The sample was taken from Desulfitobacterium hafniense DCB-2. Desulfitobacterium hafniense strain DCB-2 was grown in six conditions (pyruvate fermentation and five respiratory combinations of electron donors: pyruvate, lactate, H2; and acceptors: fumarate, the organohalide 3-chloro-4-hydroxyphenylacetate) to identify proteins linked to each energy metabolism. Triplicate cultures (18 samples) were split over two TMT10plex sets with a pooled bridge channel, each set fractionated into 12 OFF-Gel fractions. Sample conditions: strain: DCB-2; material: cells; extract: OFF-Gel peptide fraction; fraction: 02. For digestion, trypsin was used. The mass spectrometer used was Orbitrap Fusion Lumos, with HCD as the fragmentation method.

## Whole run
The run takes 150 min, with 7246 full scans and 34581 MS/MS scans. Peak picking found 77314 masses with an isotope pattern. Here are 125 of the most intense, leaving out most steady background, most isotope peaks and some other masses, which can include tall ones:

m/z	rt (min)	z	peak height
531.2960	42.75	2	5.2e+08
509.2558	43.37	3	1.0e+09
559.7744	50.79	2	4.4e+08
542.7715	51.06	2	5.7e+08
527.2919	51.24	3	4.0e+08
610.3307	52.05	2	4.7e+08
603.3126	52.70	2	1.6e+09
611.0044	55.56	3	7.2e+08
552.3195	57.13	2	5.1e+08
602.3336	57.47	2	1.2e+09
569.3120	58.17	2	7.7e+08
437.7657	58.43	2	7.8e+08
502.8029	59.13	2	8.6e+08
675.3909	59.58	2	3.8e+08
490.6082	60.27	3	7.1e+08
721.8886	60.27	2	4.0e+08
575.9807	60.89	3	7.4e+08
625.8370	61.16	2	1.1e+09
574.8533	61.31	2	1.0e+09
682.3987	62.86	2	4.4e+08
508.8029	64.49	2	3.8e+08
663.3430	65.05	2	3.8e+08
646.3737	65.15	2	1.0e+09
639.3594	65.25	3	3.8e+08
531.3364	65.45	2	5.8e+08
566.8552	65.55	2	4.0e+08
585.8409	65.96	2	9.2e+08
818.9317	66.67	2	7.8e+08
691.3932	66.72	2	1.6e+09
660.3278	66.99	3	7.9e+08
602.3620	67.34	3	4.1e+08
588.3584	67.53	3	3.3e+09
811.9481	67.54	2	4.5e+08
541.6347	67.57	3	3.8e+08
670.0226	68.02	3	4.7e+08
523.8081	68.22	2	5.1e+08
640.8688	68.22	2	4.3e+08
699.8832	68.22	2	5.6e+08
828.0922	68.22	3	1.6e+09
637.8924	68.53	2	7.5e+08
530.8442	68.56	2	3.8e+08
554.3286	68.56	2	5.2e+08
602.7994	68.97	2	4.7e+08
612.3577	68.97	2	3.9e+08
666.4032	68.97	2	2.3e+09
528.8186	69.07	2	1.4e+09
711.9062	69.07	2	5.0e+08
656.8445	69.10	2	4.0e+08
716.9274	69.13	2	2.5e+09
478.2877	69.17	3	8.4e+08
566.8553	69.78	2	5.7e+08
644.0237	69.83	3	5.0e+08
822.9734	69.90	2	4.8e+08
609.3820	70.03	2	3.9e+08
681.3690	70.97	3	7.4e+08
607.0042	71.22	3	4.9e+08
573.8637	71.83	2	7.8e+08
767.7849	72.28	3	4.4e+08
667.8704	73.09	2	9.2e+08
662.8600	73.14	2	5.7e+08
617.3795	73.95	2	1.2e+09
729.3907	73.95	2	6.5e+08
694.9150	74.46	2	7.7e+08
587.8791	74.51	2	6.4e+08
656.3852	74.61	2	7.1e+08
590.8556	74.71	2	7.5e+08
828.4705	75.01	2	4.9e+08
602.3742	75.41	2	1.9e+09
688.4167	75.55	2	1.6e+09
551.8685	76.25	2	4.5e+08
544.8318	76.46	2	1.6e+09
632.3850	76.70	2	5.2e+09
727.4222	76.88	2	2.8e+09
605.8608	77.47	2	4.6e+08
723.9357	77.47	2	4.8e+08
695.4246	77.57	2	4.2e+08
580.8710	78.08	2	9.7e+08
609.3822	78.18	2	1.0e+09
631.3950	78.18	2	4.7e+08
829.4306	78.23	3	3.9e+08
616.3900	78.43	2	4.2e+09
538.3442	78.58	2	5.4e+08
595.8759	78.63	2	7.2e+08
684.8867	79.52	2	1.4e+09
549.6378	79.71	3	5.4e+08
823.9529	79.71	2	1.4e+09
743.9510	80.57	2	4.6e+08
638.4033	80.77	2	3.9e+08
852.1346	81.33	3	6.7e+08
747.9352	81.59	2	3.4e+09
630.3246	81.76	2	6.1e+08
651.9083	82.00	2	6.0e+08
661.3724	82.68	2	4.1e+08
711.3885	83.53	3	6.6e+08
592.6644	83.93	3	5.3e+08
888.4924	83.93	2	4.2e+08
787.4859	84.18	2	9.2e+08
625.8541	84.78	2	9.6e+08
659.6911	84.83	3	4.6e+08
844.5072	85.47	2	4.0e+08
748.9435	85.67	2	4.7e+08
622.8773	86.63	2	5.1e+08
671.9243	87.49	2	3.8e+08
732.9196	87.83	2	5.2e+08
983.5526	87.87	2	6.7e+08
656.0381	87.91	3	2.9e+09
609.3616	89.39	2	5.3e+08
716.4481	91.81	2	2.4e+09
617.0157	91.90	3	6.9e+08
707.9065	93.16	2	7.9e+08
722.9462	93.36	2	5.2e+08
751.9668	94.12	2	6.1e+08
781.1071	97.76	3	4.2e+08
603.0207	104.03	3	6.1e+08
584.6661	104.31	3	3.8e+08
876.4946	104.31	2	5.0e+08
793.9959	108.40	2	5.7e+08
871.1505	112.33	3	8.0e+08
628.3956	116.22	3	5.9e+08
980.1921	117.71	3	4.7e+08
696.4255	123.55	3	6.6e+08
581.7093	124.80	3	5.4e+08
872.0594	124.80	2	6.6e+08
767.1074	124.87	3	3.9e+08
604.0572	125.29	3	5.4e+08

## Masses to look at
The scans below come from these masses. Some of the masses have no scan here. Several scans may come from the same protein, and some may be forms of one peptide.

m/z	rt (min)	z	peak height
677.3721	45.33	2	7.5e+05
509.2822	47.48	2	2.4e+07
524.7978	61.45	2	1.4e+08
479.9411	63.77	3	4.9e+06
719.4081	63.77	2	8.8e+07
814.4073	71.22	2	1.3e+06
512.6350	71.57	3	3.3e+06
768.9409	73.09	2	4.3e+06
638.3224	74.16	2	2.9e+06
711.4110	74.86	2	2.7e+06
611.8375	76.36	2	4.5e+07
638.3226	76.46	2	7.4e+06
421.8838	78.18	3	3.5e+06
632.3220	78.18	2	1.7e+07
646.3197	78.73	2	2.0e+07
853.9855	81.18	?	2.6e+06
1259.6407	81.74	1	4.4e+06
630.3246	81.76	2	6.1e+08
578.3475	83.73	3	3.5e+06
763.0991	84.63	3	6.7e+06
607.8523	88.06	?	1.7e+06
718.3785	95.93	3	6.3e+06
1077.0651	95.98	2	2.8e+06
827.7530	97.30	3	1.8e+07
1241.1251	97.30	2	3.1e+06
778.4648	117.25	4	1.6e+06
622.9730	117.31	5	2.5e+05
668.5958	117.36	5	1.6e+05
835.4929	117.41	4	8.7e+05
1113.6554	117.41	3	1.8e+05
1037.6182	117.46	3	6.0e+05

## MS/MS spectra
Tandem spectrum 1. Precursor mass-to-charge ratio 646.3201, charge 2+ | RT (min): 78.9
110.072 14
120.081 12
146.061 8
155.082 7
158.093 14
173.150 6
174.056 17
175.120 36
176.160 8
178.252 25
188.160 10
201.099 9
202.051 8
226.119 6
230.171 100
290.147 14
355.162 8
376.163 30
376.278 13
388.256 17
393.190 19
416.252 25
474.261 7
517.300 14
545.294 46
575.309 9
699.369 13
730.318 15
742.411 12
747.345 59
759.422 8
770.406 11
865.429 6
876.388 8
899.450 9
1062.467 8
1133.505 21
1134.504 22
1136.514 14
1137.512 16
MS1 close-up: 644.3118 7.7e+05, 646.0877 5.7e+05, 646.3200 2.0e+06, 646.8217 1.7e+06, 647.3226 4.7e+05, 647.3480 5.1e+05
Peaks accounted for:
* 155.082 = internal-PG
* 158.093 = y1-17
* 175.120 = y1
* 226.119 = internal-PGA
* 230.171 = cleaved tag
* 355.162 = internal-EPGA
* 376.163 = y2-17
* 388.256 = a1
* 393.190 = y2
* 416.252 = b1
* 517.300 = a2
* 545.294 = b2
* 699.369 = b4
* 730.318 = y6-17
* 742.411 = a5
* 747.345 = y6
* 770.406 = b5
* 876.388 = y7
* 899.450 = b6
Best candidate: [TMT6plex]-WEPGAEW[Dioxidation]R
ID confidence: high

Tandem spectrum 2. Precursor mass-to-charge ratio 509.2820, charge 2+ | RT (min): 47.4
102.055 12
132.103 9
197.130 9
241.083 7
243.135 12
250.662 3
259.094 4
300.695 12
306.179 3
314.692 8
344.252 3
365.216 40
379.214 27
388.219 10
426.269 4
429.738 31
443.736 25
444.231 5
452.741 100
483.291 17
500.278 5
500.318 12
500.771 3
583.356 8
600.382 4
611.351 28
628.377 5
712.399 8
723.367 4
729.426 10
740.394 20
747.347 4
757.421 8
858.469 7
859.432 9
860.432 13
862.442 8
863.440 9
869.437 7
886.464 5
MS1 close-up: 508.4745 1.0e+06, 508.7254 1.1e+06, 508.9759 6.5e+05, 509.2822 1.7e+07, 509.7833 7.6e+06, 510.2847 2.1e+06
Peaks accounted for:
* 102.055 = imm. E
* 132.103 = y1
* 243.135 = y2-18
* 306.179 = b4-17^2+
* 314.692 = b4^2+
* 379.214 = b5^2+
* 426.269 = b2-17
* 443.736 = b6^2+
* 483.291 = b3-17
* 500.278 = parent-18^2+
* 500.318 = b3
* 500.771 = parent-17^2+
* 600.382 = a4
* 611.351 = b4-17
* 628.377 = b4
* 729.426 = a5
* 740.394 = b5-17
* 757.421 = b5
* 858.469 = a6
* 869.437 = b6-17
* 886.464 = b6
Best candidate: [TMT6plex]-RGGQEEI
ID confidence: high

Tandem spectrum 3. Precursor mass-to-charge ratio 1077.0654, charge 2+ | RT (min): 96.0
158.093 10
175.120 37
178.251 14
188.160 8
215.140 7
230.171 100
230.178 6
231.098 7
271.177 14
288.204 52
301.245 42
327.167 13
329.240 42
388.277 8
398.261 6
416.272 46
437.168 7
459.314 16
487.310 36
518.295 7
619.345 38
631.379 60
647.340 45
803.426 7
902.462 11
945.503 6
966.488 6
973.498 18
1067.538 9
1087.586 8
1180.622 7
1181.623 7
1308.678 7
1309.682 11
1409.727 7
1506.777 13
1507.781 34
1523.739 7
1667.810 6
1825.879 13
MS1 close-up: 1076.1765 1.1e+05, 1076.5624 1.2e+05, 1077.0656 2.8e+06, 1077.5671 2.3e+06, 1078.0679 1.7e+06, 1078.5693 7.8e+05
Peaks accounted for:
* 158.093 = y1-17
* 175.120 = y1
* 215.140 = internal-LT
* 230.171 = cleaved tag
* 231.098 = internal-TE
* 271.177 = y2-17
* 288.204 = y2
* 301.245 = a1
* 327.167 = internal-PTGA
* 329.240 = b1
* 388.277 = a2
* 398.261 = b2-18
* 416.272 = b2
* 437.168 = internal-TYGD
* 459.314 = a3
* 487.310 = b3
* 518.295 = y4
* 619.345 = a4
* 631.379 = y5
* 647.340 = b4
* 803.426 = y7
* 902.462 = b7
* 945.503 = a8
* 966.488 = y8
* 973.498 = b8
* 1067.538 = y9
* 1180.622 = y10
* 1181.623 = y10 isotope
* 1308.678 = y12
* 1309.682 = y12 isotope
* 1409.727 = y13
* 1506.777 = y14
Best candidate: [TMT6plex]-VSAC[Carbamidomethyl]PTGALTYGDITELR
ID confidence: very high

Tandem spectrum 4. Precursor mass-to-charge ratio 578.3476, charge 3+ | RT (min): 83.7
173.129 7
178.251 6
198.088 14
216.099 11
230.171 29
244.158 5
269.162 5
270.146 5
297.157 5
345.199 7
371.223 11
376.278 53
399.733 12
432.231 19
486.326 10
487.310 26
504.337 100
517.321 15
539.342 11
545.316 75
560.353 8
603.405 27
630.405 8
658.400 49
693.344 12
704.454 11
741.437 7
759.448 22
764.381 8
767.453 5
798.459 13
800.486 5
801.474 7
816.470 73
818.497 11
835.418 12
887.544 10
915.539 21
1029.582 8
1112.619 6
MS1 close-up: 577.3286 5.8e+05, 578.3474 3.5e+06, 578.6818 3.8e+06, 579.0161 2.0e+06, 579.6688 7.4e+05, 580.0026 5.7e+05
Peaks accounted for:
* 198.088 = internal-NT-18
* 216.099 = internal-NT
* 230.171 = cleaved tag
* 244.158 = y2-17^2+
* 345.199 = b1
* 376.278 = y1
* 432.231 = b2
* 486.326 = y2-18
* 487.310 = y2-17
* 504.337 = y2
* 517.321 = a3
* 545.316 = b3
* 603.405 = y3
* 630.405 = a4
* 658.400 = b4
* 704.454 = y4
* 741.437 = b5-18
* 759.448 = b5
* 798.459 = b6-18
* 800.486 = y5-18
* 801.474 = y5-17
* 816.470 = b6
* 818.497 = y5
* 887.544 = a7
* 915.539 = b7
* 1029.582 = b8
* 1112.619 = b9-18
Best candidate: [TMT6plex]-DSLITGVNTVQK[TMT6plex]
ID confidence: very high

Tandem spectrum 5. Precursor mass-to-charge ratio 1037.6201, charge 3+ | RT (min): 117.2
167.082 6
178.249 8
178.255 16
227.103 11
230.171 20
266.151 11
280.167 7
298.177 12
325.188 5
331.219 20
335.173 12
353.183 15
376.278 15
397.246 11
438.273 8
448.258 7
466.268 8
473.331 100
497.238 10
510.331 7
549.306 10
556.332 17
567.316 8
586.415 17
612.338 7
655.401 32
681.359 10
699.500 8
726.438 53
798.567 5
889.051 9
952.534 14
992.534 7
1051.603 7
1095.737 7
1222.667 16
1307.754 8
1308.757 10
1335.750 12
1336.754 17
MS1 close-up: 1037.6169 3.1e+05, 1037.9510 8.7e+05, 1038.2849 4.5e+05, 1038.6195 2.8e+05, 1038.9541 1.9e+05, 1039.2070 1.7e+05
Peaks accounted for:
* 227.103 = internal-PE
* 230.171 = cleaved tag
* 266.151 = internal-PPA
* 280.167 = internal-PSL-18
* 298.177 = internal-PSL
* 325.188 = internal-PGAV
* 331.219 = b1
* 353.183 = internal-PPAS
* 376.278 = y1
* 397.246 = internal-PSLV
* 466.268 = internal-PPASI
* 473.331 = y2
* 497.238 = internal-PEVNG
* 510.331 = internal-PSLVI
* 556.332 = b4
* 567.316 = internal-PPASIT
* 586.415 = y3
* 655.401 = b5
* 699.500 = y4
* 726.438 = b6
* 798.567 = y5
* 952.534 = b8
* 1051.603 = b9
* 1095.737 = y8
* 1222.667 = b11
* 1307.754 = a12
* 1308.757 = a12 isotope
* 1335.750 = b12
* 1336.754 = b12 isotope
Best candidate: [TMT6plex]-TPGAVAPEVNGLPPASITNPSLVIIPK[TMT6plex]
ID confidence: very high

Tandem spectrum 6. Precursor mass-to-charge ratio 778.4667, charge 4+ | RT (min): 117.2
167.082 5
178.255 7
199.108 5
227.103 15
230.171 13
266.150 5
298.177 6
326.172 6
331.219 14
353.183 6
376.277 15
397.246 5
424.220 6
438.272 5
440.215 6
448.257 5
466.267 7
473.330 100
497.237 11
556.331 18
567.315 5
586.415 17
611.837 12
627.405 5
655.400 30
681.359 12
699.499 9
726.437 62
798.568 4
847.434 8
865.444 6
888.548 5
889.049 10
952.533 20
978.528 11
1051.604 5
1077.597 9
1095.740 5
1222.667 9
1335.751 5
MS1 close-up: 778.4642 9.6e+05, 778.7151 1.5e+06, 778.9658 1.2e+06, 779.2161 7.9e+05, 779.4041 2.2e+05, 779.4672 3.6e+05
The same neutral mass as scan 5, at another charge and at about the same time. Shared peaks include that scan's b11, b12, y1, y2, y3, y4, y5 and y8.
Peaks accounted for:
* 199.108 = internal-PE-28
* 227.103 = internal-PE
* 230.171 = cleaved tag
* 266.150 = internal-PPA
* 298.177 = internal-PSL
* 326.172 = internal-PEV
* 331.219 = b1
* 353.183 = internal-PPAS
* 376.277 = y1
* 397.246 = internal-PSLV
* 440.215 = internal-PEVN
* 466.267 = internal-PPASI
* 473.330 = y2
* 497.237 = internal-PEVNG
* 556.331 = b4
* 567.315 = internal-PPASIT
* 586.415 = y3
* 627.405 = a5
* 655.400 = b5
* 699.499 = y4
* 726.437 = b6
* 798.568 = y5
* 888.548 = y15^2+
* 889.049 = y15^2+ isotope
* 952.533 = b8
* 1051.604 = b9
* 1095.740 = y8
* 1222.667 = b11
* 1335.751 = b12
Best candidate: [TMT6plex]-TPGAVAPEVNGLPPASITNPSLVIIPK[TMT6plex]
ID confidence: very high

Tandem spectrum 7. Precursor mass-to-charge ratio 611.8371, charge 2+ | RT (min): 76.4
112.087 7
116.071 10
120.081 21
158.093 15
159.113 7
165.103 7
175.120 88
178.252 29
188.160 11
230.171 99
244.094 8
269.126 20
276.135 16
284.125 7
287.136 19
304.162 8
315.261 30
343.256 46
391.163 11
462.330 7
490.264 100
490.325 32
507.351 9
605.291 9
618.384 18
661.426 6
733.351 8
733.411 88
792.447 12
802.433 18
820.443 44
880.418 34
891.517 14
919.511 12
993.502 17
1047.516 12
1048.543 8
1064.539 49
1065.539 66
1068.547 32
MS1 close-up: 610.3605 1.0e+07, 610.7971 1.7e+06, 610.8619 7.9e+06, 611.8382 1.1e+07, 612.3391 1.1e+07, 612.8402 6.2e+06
Peaks accounted for:
* 112.087 = imm. R-17
* 120.081 = imm. F
* 158.093 = y1-17
* 175.120 = y1
* 230.171 = cleaved tag
* 244.094 = internal-QD
* 276.135 = internal-FQ
* 287.136 = y2-17
* 304.162 = y2
* 315.261 = a1
* 343.256 = b1
* 391.163 = internal-FQD
* 462.330 = a2
* 490.264 = y4
* 490.325 = b2
* 605.291 = y5
* 618.384 = b3
* 733.351 = y6
* 733.411 = b4
* 792.447 = a5
* 802.433 = b5-18
* 820.443 = b5
* 880.418 = y7
* 891.517 = a6
* 919.511 = b6
Best candidate: [TMT6plex]-LFQDSVER
ID confidence: very high

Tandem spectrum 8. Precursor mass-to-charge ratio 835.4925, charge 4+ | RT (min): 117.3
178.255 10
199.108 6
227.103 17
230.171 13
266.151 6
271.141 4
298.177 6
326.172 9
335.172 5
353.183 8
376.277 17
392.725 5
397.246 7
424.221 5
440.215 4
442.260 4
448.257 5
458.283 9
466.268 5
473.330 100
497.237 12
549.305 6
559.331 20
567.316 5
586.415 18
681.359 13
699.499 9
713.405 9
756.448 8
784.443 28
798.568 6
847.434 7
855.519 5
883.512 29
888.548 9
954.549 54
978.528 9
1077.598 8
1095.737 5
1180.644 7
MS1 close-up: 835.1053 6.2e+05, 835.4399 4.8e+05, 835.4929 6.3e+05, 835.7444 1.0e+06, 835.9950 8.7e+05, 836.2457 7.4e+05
Compared with scan 5, this peptide measures about 228.10 Da heavier. The peaks in common include that scan's y1, y2, y3, y4, y5 and y8. Moved by the same mass: scan 5's b1 to 559.331 (b2 here), b4 to 784.443 (b5 here), b5 to 883.512 (b6 here), b6 to 954.549 (b7 here), b8 to 1180.644 (b9 here).
Peaks accounted for:
* 199.108 = internal-TP
* 227.103 = internal-PE
* 230.171 = cleaved tag
* 266.151 = internal-PPA
* 271.141 = internal-VNG
* 298.177 = internal-PSL
* 326.172 = internal-PEV
* 353.183 = internal-PPAS
* 376.277 = y1
* 392.725 = b5^2+
* 397.246 = internal-PSLV
* 440.215 = internal-PEVN
* 442.260 = b6^2+
* 458.283 = b1
* 466.268 = internal-PPASI
* 473.330 = y2
* 497.237 = internal-PEVNG
* 559.331 = b2
* 567.316 = internal-PPASIT
* 586.415 = y3
* 699.499 = y4
* 713.405 = b4
* 756.448 = a5
* 784.443 = b5
* 798.568 = y5
* 855.519 = a6
* 883.512 = b6
* 888.548 = y15^2+
* 954.549 = b7
* 1095.737 = y8
* 1180.644 = b9
Best candidate: [TMT6plex]-K[Succinyl]TPGAVAPEVNGLPPASITNPSLVIIPK[TMT6plex]
ID confidence: high

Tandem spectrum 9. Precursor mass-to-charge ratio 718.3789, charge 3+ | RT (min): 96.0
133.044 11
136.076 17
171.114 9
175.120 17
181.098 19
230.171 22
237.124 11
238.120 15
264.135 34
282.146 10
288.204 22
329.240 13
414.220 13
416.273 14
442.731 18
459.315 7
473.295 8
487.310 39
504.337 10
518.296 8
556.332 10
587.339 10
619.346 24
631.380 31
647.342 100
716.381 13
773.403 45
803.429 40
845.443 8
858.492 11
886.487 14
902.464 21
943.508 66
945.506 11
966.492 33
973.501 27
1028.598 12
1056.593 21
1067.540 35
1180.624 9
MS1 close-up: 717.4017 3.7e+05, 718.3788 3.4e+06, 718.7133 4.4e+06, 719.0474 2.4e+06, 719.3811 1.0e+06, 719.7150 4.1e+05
Same neutral mass as scan 3, at another charge and at about the same time. Shared peaks include that scan's y1, y2, y4, y5, y7, y8, y9 and y10.
Peaks accounted for:
* 133.044 = imm. C(cam)
* 136.076 = imm. Y
* 175.120 = y1
* 230.171 = cleaved tag
* 288.204 = y2
* 329.240 = b1
* 416.273 = b2
* 459.315 = a3
* 487.310 = b3
* 518.296 = y4
* 619.346 = a4
* 631.380 = y5
* 647.342 = b4
* 803.429 = y7
* 845.443 = b6
* 902.464 = b7
* 945.506 = a8
* 966.492 = y8
* 973.501 = b8
* 1067.540 = y9
* 1180.624 = y10
Best candidate: [TMT6plex]-VSAC[Carbamidomethyl]PTGALTYGDITELR
ID confidence: very high

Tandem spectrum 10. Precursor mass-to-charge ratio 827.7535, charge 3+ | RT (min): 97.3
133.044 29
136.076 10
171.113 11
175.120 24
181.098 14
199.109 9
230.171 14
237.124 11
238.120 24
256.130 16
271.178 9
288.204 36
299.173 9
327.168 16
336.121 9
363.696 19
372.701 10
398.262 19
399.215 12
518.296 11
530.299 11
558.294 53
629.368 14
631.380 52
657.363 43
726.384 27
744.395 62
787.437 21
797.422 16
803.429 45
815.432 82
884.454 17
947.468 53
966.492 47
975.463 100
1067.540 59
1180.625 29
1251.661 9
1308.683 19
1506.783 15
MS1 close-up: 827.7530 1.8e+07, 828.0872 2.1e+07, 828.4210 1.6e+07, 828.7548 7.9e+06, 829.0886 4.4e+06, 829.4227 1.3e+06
Relative to scan 3, the neutral mass is about 328.12 Da heavier. Shared peaks include scan 3's y4, y5, y7, y8, y9, y10, y12 and y14. Moved by the same mass: that scan's b1 to 657.363 (b4 here), b2 to 744.395 (b5 here), b3 to 815.432 (b6 here), b4 to 975.463 (b7 here).
Peaks accounted for:
* 133.044 = imm. C(cam)
* 136.076 = imm. Y
* 171.113 = internal-PT-28
* 175.120 = y1
* 181.098 = internal-PT-18
* 199.109 = internal-PT
* 230.171 = cleaved tag
* 238.120 = internal-PTG-18
* 256.130 = internal-PTG
* 271.178 = y2-17
* 288.204 = y2
* 327.168 = internal-PTGA
* 336.121 = internal-YGD
* 398.262 = b2
* 518.296 = y4
* 530.299 = a3
* 558.294 = b3
* 629.368 = a4
* 631.380 = y5
* 657.363 = b4
* 726.384 = b5-18
* 744.395 = b5
* 787.437 = a6
* 797.422 = b6-18
* 803.429 = y7
* 815.432 = b6
* 947.468 = a7
* 966.492 = y8
* 975.463 = b7
* 1067.540 = y9
* 1180.625 = y10
* 1251.661 = y11
* 1308.683 = y12
* 1506.783 = y14
Best candidate: [TMT6plex]-PAC[Carbamidomethyl]VSAC[Carbamidomethyl]PTGALTYGDITELR
ID confidence: very high

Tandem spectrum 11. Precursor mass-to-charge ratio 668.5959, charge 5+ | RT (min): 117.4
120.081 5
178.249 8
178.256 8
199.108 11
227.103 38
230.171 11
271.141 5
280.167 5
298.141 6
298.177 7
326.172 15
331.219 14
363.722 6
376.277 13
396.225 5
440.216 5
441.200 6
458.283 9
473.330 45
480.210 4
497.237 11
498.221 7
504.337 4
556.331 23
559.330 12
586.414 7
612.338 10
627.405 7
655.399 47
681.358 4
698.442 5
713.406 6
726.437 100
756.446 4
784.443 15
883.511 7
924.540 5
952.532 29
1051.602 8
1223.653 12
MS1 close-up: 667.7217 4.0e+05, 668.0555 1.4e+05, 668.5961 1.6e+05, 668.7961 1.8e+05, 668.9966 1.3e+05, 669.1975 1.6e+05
Peaks accounted for:
* 230.171 = cleaved tag
* 271.141 = internal-VNG
* 280.167 = b2^2+
* 298.141 = internal-APE
* 298.177 = internal-PSL
* 326.172 = internal-PEV
* 376.277 = y1
* 396.225 = internal-PGAVA
* 440.216 = internal-PEVN
* 458.283 = b1
* 473.330 = y2
* 497.237 = internal-PEVNG
* 559.330 = b2
* 586.414 = y3
* 713.406 = b4
* 756.446 = a5
* 784.443 = b5
* 883.511 = b6
* 1051.602 = b8
Best candidate: [TMT6plex]-K[Succinyl]TPGAVAPEVNGLPPASITNPSLVIIPK[TMT6plex]
ID confidence: low

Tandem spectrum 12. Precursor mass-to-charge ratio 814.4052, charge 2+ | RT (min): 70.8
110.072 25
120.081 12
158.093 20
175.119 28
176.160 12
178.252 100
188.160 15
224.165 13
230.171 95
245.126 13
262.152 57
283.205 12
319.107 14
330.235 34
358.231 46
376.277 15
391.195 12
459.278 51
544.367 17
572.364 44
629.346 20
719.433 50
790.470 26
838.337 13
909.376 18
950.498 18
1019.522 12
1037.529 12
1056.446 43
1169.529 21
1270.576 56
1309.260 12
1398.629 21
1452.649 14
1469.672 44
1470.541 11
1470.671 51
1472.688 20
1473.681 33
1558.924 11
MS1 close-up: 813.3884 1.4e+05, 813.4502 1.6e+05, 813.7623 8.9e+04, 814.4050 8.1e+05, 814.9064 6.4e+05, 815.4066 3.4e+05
Peaks accounted for:
* 120.081 = imm. F
* 158.093 = y1-17
* 175.119 = y1
* 230.171 = cleaved tag
* 245.126 = y2-17
* 262.152 = y2
* 319.107 = internal-AC[Carbamidomethyl]S
* 330.235 = a1
* 358.231 = b1
* 391.195 = y3
* 459.278 = b2
* 544.367 = a3
* 572.364 = b3
* 719.433 = b4
* 790.470 = b5
* 838.337 = y7
* 909.376 = y8
* 950.498 = b6
* 1019.522 = b7-18
* 1037.529 = b7
* 1056.446 = y9
* 1169.529 = y10
* 1270.576 = y11
Best candidate: [TMT6plex]-QTIFAC[Carbamidomethyl]SAEESR
ID confidence: very high

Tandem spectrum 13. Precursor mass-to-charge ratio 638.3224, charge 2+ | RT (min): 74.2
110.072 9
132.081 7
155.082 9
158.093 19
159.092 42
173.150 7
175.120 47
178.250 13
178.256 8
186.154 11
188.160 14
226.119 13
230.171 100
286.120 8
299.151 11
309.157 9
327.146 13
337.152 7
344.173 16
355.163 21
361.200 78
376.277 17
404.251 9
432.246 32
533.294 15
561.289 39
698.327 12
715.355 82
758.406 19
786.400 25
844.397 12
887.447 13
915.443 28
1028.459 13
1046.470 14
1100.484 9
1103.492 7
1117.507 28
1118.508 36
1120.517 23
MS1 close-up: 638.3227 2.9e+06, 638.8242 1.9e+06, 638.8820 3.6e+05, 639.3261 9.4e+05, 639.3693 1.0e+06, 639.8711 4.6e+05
Peaks accounted for:
* 155.082 = internal-PG
* 158.093 = y1-17
* 159.092 = imm. W
* 175.120 = y1
* 226.119 = internal-PGA
* 230.171 = cleaved tag
* 344.173 = y2-17
* 355.163 = internal-EPGA
* 361.200 = y2
* 404.251 = a1
* 432.246 = b1
* 533.294 = a2
* 561.289 = b2
* 698.327 = y6-17
* 758.406 = a5
* 786.400 = b5
* 844.397 = y7
* 887.447 = a6
* 915.443 = b6
Best candidate: [TMT6plex]-W[Oxidation]EPGAEWR
ID confidence: high

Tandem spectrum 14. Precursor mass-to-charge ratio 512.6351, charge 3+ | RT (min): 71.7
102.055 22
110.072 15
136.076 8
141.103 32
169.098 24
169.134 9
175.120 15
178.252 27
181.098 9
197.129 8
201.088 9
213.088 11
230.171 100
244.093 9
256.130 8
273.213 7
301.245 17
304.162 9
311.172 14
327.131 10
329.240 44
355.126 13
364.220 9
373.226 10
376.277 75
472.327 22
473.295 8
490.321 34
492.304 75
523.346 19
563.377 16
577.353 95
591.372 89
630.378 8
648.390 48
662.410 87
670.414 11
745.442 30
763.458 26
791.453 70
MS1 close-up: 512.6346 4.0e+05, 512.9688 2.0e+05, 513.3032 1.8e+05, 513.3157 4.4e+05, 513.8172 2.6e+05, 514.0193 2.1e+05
Peaks accounted for:
* 102.055 = imm. E
* 136.076 = imm. Y
* 141.103 = internal-PA-28
* 169.098 = internal-PA
* 201.088 = internal-AE
* 230.171 = cleaved tag
* 256.130 = internal-PAS
* 301.245 = a1
* 329.240 = b1
* 364.220 = y5-18^2+
* 373.226 = y5^2+
* 376.277 = y1
* 473.295 = y2-17
* 490.321 = y2
* 492.304 = b2
* 563.377 = a3
* 577.353 = y3
* 591.372 = b3
* 630.378 = y4-18
* 648.390 = y4
* 662.410 = b4
* 745.442 = y5
* 763.458 = a5
* 791.453 = b5
Best candidate: [TMT6plex]-VYVAEPASNK[TMT6plex]
ID confidence: very high

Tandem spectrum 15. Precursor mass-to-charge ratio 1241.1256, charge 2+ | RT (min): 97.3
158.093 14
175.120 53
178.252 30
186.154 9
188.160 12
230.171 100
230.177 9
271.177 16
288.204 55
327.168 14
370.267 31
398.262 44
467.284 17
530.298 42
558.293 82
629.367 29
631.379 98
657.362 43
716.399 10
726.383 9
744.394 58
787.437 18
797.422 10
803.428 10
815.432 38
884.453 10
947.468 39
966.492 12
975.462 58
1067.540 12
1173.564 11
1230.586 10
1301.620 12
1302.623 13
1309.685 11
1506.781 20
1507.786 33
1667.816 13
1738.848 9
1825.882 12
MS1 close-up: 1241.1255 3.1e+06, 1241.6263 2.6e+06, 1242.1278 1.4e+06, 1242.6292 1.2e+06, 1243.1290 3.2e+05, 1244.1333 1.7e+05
Same neutral mass as scan 10, at another charge and at about the same time. Recurring here: scan 10's b7, y1, y2, y5, y7, y8, y9 and y14.
Peaks accounted for:
* 158.093 = y1-17
* 175.120 = y1
* 230.171 = cleaved tag
* 271.177 = y2-17
* 288.204 = y2
* 327.168 = internal-PTGA
* 370.267 = a2
* 398.262 = b2
* 530.298 = a3
* 558.293 = b3
* 629.367 = a4
* 631.379 = y5
* 657.362 = b4
* 716.399 = a5
* 726.383 = b5-18
* 744.394 = b5
* 787.437 = a6
* 797.422 = b6-18
* 803.428 = y7
* 815.432 = b6
* 947.468 = a7
* 966.492 = y8
* 975.462 = b7
* 1067.540 = y9
* 1173.564 = b9
* 1230.586 = b10
* 1301.620 = b11
* 1302.623 = b11 isotope
* 1506.781 = y14
* 1507.786 = y14 isotope
Best candidate: [TMT6plex]-PAC[Carbamidomethyl]VSAC[Carbamidomethyl]PTGALTYGDITELR
ID confidence: very high

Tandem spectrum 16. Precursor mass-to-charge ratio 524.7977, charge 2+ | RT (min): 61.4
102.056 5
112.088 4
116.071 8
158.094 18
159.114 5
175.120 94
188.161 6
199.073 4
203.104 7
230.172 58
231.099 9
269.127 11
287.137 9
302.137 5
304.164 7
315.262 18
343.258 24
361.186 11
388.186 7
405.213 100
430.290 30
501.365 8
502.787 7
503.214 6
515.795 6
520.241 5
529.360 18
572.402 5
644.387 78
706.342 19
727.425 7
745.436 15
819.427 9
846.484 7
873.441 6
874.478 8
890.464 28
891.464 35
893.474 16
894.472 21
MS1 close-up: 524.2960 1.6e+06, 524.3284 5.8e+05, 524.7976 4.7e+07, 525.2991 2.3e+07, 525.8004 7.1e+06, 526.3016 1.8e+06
Peaks accounted for:
* 102.056 = imm. E
* 112.088 = imm. R-17
* 158.094 = y1-17
* 175.120 = y1
* 203.104 = internal-TE-28
* 230.172 = cleaved tag
* 231.099 = internal-TE
* 287.137 = y2-17
* 302.137 = internal-SVD
* 304.164 = y2
* 315.262 = a1
* 343.258 = b1
* 388.186 = y3-17
* 405.213 = y3
* 430.290 = b2
* 501.365 = a3
* 503.214 = y4-17
* 515.795 = parent-18^2+
* 520.241 = y4
* 529.360 = b3
* 644.387 = b4
* 706.342 = y6
* 727.425 = b5-18
* 745.436 = b5
* 846.484 = a6
* 874.478 = b6
Best candidate: [TMT6plex]-LSVDTER
ID confidence: very high

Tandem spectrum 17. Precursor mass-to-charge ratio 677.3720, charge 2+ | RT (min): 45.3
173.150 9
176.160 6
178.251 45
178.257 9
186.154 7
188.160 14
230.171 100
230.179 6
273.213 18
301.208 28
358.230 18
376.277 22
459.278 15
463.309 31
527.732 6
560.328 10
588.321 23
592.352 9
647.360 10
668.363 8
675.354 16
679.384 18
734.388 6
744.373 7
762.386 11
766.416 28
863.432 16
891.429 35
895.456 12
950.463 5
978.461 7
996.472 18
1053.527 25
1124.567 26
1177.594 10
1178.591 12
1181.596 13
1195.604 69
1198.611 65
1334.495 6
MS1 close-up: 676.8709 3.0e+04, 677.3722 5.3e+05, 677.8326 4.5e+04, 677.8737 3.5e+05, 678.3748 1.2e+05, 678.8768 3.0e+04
Peaks accounted for:
* 230.171 = cleaved tag
* 273.213 = a1
* 301.208 = b1
* 358.230 = b2
* 376.277 = y1
* 459.278 = b3
* 463.309 = y2
* 560.328 = a4
* 588.321 = b4
* 592.352 = y3
* 647.360 = a5
* 668.363 = parent-18^2+
* 675.354 = b5
* 679.384 = y4
* 734.388 = a6
* 744.373 = b6-18
* 762.386 = b6
* 766.416 = y5
* 863.432 = a7
* 891.429 = b7
* 895.456 = y6
* 950.463 = a8
* 978.461 = b8
* 1053.527 = y8
Best candidate: [TMT6plex]-AGTESSESK[TMT6plex]
ID confidence: very high

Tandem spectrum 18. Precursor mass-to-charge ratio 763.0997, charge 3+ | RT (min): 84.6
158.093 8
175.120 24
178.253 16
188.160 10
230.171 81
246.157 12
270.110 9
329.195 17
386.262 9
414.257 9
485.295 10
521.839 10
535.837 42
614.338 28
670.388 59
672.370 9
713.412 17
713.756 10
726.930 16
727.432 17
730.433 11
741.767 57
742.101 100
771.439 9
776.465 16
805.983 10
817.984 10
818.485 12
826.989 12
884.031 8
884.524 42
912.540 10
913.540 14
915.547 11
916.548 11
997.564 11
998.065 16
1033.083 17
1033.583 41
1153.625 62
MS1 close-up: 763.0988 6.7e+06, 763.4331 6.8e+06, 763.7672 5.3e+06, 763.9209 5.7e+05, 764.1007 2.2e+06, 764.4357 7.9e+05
Peaks accounted for:
* 158.093 = y1-17
* 175.120 = y1
* 230.171 = cleaved tag
* 246.157 = y2
* 270.110 = internal-PGD
* 329.195 = y3-64
* 386.262 = a2
* 414.257 = b2
* 485.295 = b3
* 535.837 = b6^2+
* 614.338 = b4
* 670.388 = b9^2+
* 672.370 = y6-64
* 713.412 = b5
* 726.930 = b10^2+
* 727.432 = b10^2+ isotope
* 741.767 = parent-64^3+
* 742.101 = parent-64^3+ isotope
* 771.439 = y7-64
* 776.465 = b11^2+
* 817.984 = b12-18^2+
* 818.485 = b12-18^2+ isotope
* 826.989 = b12^2+
* 884.524 = y8-64
* 1153.625 = y11-64
Best candidate: [TMT6plex]-PSAEVK[TMT6plex]PGDIVTLEM[Oxidation]AR
ID confidence: very high

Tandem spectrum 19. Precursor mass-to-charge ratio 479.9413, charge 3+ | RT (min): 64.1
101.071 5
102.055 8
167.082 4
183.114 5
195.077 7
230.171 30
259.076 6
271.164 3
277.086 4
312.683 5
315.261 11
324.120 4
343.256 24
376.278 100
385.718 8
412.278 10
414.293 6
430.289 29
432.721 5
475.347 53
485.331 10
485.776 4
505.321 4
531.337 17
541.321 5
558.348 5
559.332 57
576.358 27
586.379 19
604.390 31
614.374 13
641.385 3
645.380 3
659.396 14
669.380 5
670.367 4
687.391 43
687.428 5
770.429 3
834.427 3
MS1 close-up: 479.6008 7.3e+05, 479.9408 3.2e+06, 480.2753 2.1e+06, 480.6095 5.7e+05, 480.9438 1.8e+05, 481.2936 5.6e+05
Peaks accounted for:
* 101.071 = imm. Q
* 102.055 = imm. E
* 230.171 = cleaved tag
* 259.076 = internal-M[Oxidation]E-18
* 277.086 = internal-M[Oxidation]E
* 315.261 = a1
* 343.256 = b1
* 376.278 = y1
* 412.278 = b2-18
* 430.289 = b2
* 475.347 = y2
* 531.337 = a3
* 541.321 = b3-18
* 559.332 = b3
* 586.379 = y3-18
* 604.390 = y3
* 659.396 = a4
* 669.380 = b4-18
* 670.367 = b4-17
* 687.391 = b4
* 687.428 = y4-64
* 770.429 = b5-64
* 834.427 = b5
Best candidate: [TMT6plex]-ISEQM[Oxidation]EVK[TMT6plex]
ID confidence: very high

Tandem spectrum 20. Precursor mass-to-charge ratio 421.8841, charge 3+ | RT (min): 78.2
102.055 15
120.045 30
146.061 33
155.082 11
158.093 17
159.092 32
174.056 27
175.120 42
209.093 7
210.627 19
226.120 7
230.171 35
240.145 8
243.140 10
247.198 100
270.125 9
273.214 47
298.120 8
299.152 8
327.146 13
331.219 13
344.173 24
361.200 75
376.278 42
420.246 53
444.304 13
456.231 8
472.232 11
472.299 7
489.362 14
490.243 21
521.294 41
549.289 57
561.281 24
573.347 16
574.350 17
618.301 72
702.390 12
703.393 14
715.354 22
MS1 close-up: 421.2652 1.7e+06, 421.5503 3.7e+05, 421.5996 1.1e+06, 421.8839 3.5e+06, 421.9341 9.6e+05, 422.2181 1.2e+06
Relative to scan 13, this peptide measures about 12.00 Da lighter. Shared peaks include scan 13's y1 and y2. Moved by the same mass: scan 13's b1 to 420.246, b2 to 549.289.
Peaks accounted for:
* 102.055 = imm. E
* 155.082 = internal-PG
* 158.093 = y1-17
* 159.092 = imm. W
* 175.120 = y1
* 226.120 = internal-PGA
* 230.171 = cleaved tag
* 344.173 = y2-17
* 361.200 = y2
* 420.246 = b1
* 472.232 = y3-18
* 490.243 = y3
* 521.294 = a2
* 549.289 = b2
* 561.281 = y4
* 618.301 = y5
* 715.354 = y6
Best candidate: [TMT6plex]-W[Trp->Kynurenin]EPGAEWR
ID confidence: high

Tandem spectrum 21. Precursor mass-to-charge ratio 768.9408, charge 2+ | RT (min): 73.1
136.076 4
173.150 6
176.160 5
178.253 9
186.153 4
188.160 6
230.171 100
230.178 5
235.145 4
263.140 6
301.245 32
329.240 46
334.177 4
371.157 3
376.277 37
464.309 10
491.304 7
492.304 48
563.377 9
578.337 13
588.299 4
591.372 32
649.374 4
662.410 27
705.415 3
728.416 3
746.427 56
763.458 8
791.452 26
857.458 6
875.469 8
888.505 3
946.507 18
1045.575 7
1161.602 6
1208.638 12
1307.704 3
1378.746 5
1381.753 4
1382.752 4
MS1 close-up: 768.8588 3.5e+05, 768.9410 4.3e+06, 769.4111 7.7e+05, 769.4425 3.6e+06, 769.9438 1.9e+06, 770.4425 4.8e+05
Compared with scan 14, this peptide measures about 0.98 Da heavier. Shared peaks include that scan's b1, b2, b3, b4, b5 and y1. Shifted by that mass: scan 14's y2 to 491.304, y3 to 578.337, y4 to 649.374, y5 to 746.427.
Peaks accounted for:
* 136.076 = imm. Y
* 230.171 = cleaved tag
* 235.145 = internal-YV-28
* 263.140 = internal-YV
* 301.245 = a1
* 329.240 = b1
* 334.177 = internal-YVA
* 371.157 = internal-PASN[Deamidated]
* 376.277 = y1
* 464.309 = a2
* 491.304 = y2
* 492.304 = b2
* 563.377 = a3
* 578.337 = y3
* 591.372 = b3
* 649.374 = y4
* 662.410 = b4
* 728.416 = y5-18
* 746.427 = y5
* 763.458 = a5
* 791.452 = b5
* 857.458 = y6-18
* 875.469 = y6
* 888.505 = b6
* 946.507 = y7
* 1045.575 = y8
* 1161.602 = b9
* 1208.638 = y9
Best candidate: [TMT6plex]-VYVAEPASN[Deamidated]K[TMT6plex]
ID confidence: very high

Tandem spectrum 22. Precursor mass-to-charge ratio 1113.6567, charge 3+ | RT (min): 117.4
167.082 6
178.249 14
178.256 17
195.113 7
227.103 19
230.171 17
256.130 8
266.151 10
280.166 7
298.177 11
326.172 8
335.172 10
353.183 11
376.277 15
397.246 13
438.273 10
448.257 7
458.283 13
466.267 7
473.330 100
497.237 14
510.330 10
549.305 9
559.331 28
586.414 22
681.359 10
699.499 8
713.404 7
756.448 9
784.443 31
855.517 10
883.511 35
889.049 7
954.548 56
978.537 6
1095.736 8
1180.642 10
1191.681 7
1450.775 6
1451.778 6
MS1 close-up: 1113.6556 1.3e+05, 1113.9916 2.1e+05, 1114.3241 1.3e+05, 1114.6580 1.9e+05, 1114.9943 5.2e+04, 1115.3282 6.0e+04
Peaks accounted for:
* 195.113 = internal-PP
* 227.103 = internal-PE
* 230.171 = cleaved tag
* 256.130 = internal-TPG
* 266.151 = internal-PPA
* 280.166 = b2^2+
* 298.177 = internal-PSL
* 326.172 = internal-PEV
* 353.183 = internal-PPAS
* 376.277 = y1
* 397.246 = internal-PSLV
* 458.283 = b1
* 466.267 = internal-PPASI
* 473.330 = y2
* 497.237 = internal-PEVNG
* 510.330 = internal-PSLVI
* 559.331 = b2
* 586.414 = y3
* 699.499 = y4
* 713.404 = b4
* 756.448 = a5
* 784.443 = b5
* 855.517 = a6
* 883.511 = b6
* 954.548 = b7
* 1095.736 = y8
* 1180.642 = b9
* 1450.775 = b12
* 1451.778 = b12 isotope
Best candidate: [TMT6plex]-K[Succinyl]TPGAVAPEVNGLPPASITNPSLVIIPK[TMT6plex]
ID confidence: low

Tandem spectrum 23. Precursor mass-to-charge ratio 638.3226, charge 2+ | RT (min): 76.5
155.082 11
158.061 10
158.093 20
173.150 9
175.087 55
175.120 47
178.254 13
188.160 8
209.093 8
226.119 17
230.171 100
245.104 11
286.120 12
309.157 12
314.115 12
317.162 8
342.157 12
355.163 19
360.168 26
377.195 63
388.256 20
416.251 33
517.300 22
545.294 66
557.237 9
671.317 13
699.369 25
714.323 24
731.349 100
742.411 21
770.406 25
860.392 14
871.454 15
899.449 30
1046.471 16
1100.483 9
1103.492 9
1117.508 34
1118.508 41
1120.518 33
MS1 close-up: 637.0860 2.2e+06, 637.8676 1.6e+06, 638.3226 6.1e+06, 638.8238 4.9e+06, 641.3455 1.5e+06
Relative to scan 1, the neutral mass is about 16.00 Da lighter. The peaks in common include scan 1's b1, b2, b4, b5, b6 and y1. Moved by the same mass: scan 1's y2 to 377.195, y6 to 731.349, y7 to 860.392.
Peaks accounted for:
* 155.082 = internal-PG
* 158.093 = y1-17
* 175.120 = y1
* 226.119 = internal-PGA
* 230.171 = cleaved tag
* 355.163 = internal-EPGA
* 360.168 = y2-17
* 377.195 = y2
* 388.256 = a1
* 416.251 = b1
* 517.300 = a2
* 545.294 = b2
* 557.237 = internal-PGAEW[Oxidation]
* 699.369 = b4
* 714.323 = y6-17
* 731.349 = y6
* 742.411 = a5
* 770.406 = b5
* 860.392 = y7
* 871.454 = a6
* 899.449 = b6
Best candidate: [TMT6plex]-WEPGAEW[Oxidation]R
ID confidence: high

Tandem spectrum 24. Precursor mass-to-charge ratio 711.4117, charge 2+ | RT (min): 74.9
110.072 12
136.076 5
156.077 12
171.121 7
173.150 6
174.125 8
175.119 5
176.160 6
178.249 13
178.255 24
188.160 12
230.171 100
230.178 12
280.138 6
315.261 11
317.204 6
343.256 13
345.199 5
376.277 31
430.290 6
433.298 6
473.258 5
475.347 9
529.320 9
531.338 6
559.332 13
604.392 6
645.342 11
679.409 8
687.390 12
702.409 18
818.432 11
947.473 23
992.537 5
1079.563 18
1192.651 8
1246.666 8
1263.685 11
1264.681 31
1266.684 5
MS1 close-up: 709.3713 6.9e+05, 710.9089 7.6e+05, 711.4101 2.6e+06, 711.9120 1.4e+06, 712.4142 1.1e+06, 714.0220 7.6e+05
Compared with scan 19, this peptide measures about 15.99 Da lighter. The peaks in common include scan 19's b1, b2, b3, b4, y1, y2 and y3. Shifted by that mass: that scan's b5 to 818.432.
Peaks accounted for:
* 230.171 = cleaved tag
* 315.261 = a1
* 343.256 = b1
* 376.277 = y1
* 430.290 = b2
* 475.347 = y2
* 531.338 = a3
* 559.332 = b3
* 604.392 = y3
* 687.390 = b4
* 702.409 = parent-18^2+
* 818.432 = b5
* 947.473 = b6
* 992.537 = y6
* 1079.563 = y7
Best candidate: [TMT6plex]-ISEQMEVK[TMT6plex]
ID confidence: very high

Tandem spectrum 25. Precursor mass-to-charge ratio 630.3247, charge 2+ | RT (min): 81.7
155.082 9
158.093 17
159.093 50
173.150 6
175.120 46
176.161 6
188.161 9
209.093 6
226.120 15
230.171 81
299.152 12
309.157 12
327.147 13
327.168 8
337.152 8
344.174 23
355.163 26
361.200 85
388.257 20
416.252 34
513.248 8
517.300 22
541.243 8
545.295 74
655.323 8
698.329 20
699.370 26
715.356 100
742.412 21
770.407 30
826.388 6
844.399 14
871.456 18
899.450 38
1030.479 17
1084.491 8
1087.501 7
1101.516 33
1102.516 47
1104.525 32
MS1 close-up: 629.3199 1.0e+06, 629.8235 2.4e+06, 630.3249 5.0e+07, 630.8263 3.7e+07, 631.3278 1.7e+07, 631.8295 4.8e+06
Relative to scan 20, the neutral mass is about 4.00 Da lighter. The peaks in common include that scan's y1, y2 and y6. Shifted by that mass: scan 20's b1 to 416.252, b2 to 545.295.
Peaks accounted for:
* 155.082 = internal-PG
* 158.093 = y1-17
* 159.093 = imm. W
* 175.120 = y1
* 226.120 = internal-PGA
* 230.171 = cleaved tag
* 344.174 = y2-17
* 355.163 = internal-EPGA
* 361.200 = y2
* 388.257 = a1
* 416.252 = b1
* 517.300 = a2
* 541.243 = internal-PGAEW
* 545.295 = b2
* 698.329 = y6-17
* 699.370 = b4
* 715.356 = y6
* 742.412 = a5
* 770.407 = b5
* 826.388 = y7-18
* 844.399 = y7
* 871.456 = a6
* 899.450 = b6
Best candidate: [TMT6plex]-WEPGAEWR
ID confidence: very high

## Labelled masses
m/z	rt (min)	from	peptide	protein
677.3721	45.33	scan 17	[TMT6plex]-AGTESSESK[TMT6plex]	4Fe-4S ferredoxin iron-sulfur binding domain protein (B8G2M8)
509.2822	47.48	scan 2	[TMT6plex]-RGGQEEI	rqcP
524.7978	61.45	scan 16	[TMT6plex]-LSVDTER	Beta sliding clamp (B8FXW7)
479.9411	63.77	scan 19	[TMT6plex]-ISEQM[Oxidation]EVK[TMT6plex]	Beta sliding clamp (B8FXW7)
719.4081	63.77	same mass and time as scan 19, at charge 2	[TMT6plex]-ISEQM[Oxidation]EVK[TMT6plex]	Beta sliding clamp (B8FXW7)
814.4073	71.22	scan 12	[TMT6plex]-QTIFAC[Carbamidomethyl]SAEESR	Beta sliding clamp (B8FXW7)
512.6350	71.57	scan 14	[TMT6plex]-VYVAEPASNK[TMT6plex]	4Fe-4S ferredoxin iron-sulfur binding domain protein (B8G2M8)
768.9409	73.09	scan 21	[TMT6plex]-VYVAEPASN[Deamidated]K[TMT6plex]	4Fe-4S ferredoxin iron-sulfur binding domain protein (B8G2M8)
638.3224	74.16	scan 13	[TMT6plex]-W[Oxidation]EPGAEWR	4Fe-4S ferredoxin iron-sulfur binding domain protein (B8G2M8)
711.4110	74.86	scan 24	[TMT6plex]-ISEQMEVK[TMT6plex]	Beta sliding clamp (B8FXW7)
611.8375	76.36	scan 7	[TMT6plex]-LFQDSVER	Beta sliding clamp (B8FXW7)
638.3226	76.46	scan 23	[TMT6plex]-WEPGAEW[Oxidation]R	4Fe-4S ferredoxin iron-sulfur binding domain protein (B8G2M8)
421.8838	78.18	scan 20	[TMT6plex]-W[Trp->Kynurenin]EPGAEWR	4Fe-4S ferredoxin iron-sulfur binding domain protein (B8G2M8)
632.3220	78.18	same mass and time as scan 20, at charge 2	[TMT6plex]-W[Trp->Kynurenin]EPGAEWR	4Fe-4S ferredoxin iron-sulfur binding domain protein (B8G2M8)
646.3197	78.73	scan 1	[TMT6plex]-WEPGAEW[Dioxidation]R	4Fe-4S ferredoxin iron-sulfur binding domain protein (B8G2M8)
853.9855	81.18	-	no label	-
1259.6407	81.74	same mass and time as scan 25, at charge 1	[TMT6plex]-WEPGAEWR	4Fe-4S ferredoxin iron-sulfur binding domain protein (B8G2M8)
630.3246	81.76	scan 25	[TMT6plex]-WEPGAEWR	4Fe-4S ferredoxin iron-sulfur binding domain protein (B8G2M8)
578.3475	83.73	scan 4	[TMT6plex]-DSLITGVNTVQK[TMT6plex]	Beta sliding clamp (B8FXW7)
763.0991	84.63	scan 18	[TMT6plex]-PSAEVK[TMT6plex]PGDIVTLEM[Oxidation]AR	rqcP
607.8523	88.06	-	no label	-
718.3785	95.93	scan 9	[TMT6plex]-VSAC[Carbamidomethyl]PTGALTYGDITELR	4Fe-4S ferredoxin iron-sulfur binding domain protein (B8G2M8)
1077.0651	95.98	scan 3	[TMT6plex]-VSAC[Carbamidomethyl]PTGALTYGDITELR	4Fe-4S ferredoxin iron-sulfur binding domain protein (B8G2M8)
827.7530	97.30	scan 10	[TMT6plex]-PAC[Carbamidomethyl]VSAC[Carbamidomethyl]PTGALTYGDITELR	4Fe-4S ferredoxin iron-sulfur binding domain protein (B8G2M8)
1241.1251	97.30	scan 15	[TMT6plex]-PAC[Carbamidomethyl]VSAC[Carbamidomethyl]PTGALTYGDITELR	4Fe-4S ferredoxin iron-sulfur binding domain protein (B8G2M8)
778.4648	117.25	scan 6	[TMT6plex]-TPGAVAPEVNGLPPASITNPSLVIIPK[TMT6plex]	4Fe-4S ferredoxin iron-sulfur binding domain protein (B8G2M8)
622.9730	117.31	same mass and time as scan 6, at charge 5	[TMT6plex]-TPGAVAPEVNGLPPASITNPSLVIIPK[TMT6plex]	4Fe-4S ferredoxin iron-sulfur binding domain protein (B8G2M8)
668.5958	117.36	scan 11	[TMT6plex]-K[Succinyl]TPGAVAPEVNGLPPASITNPSLVIIPK[TMT6plex] (only a guess)	4Fe-4S ferredoxin iron-sulfur binding domain protein (B8G2M8), if the peptide is right
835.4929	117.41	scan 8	[TMT6plex]-K[Succinyl]TPGAVAPEVNGLPPASITNPSLVIIPK[TMT6plex]	4Fe-4S ferredoxin iron-sulfur binding domain protein (B8G2M8)
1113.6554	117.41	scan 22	[TMT6plex]-K[Succinyl]TPGAVAPEVNGLPPASITNPSLVIIPK[TMT6plex] (only a guess)	4Fe-4S ferredoxin iron-sulfur binding domain protein (B8G2M8), if the peptide is right
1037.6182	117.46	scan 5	[TMT6plex]-TPGAVAPEVNGLPPASITNPSLVIIPK[TMT6plex]	4Fe-4S ferredoxin iron-sulfur binding domain protein (B8G2M8)

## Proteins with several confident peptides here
- Scans 1, 3, 5, 6, 8, 9, 10, 13, 14, 15, 17, 20, 21, 23 and 25: 7 peptides of 4Fe-4S ferredoxin iron-sulfur binding domain protein (Dhaf_3360, B8G2M8). These scans cover residues 41-49, 76-83, 85-94 and 175-223 of its 224 residues. Scans 11 and 22 may belong here too.
- Scans 2 and 18: 2 peptides of RQC P-site tRNA stabilizing factor (rqcP, B8FZC2). These scans cover residues 37-53 and 84-90 of its 90 residues.
- Scans 4, 7, 12, 16, 19 and 24: 5 peptides of Beta sliding clamp (Dhaf_0002, B8FXW7). These scans cover residues 8-19, 139-150, 261-268, 284-290 and 302-309 of its 367 residues.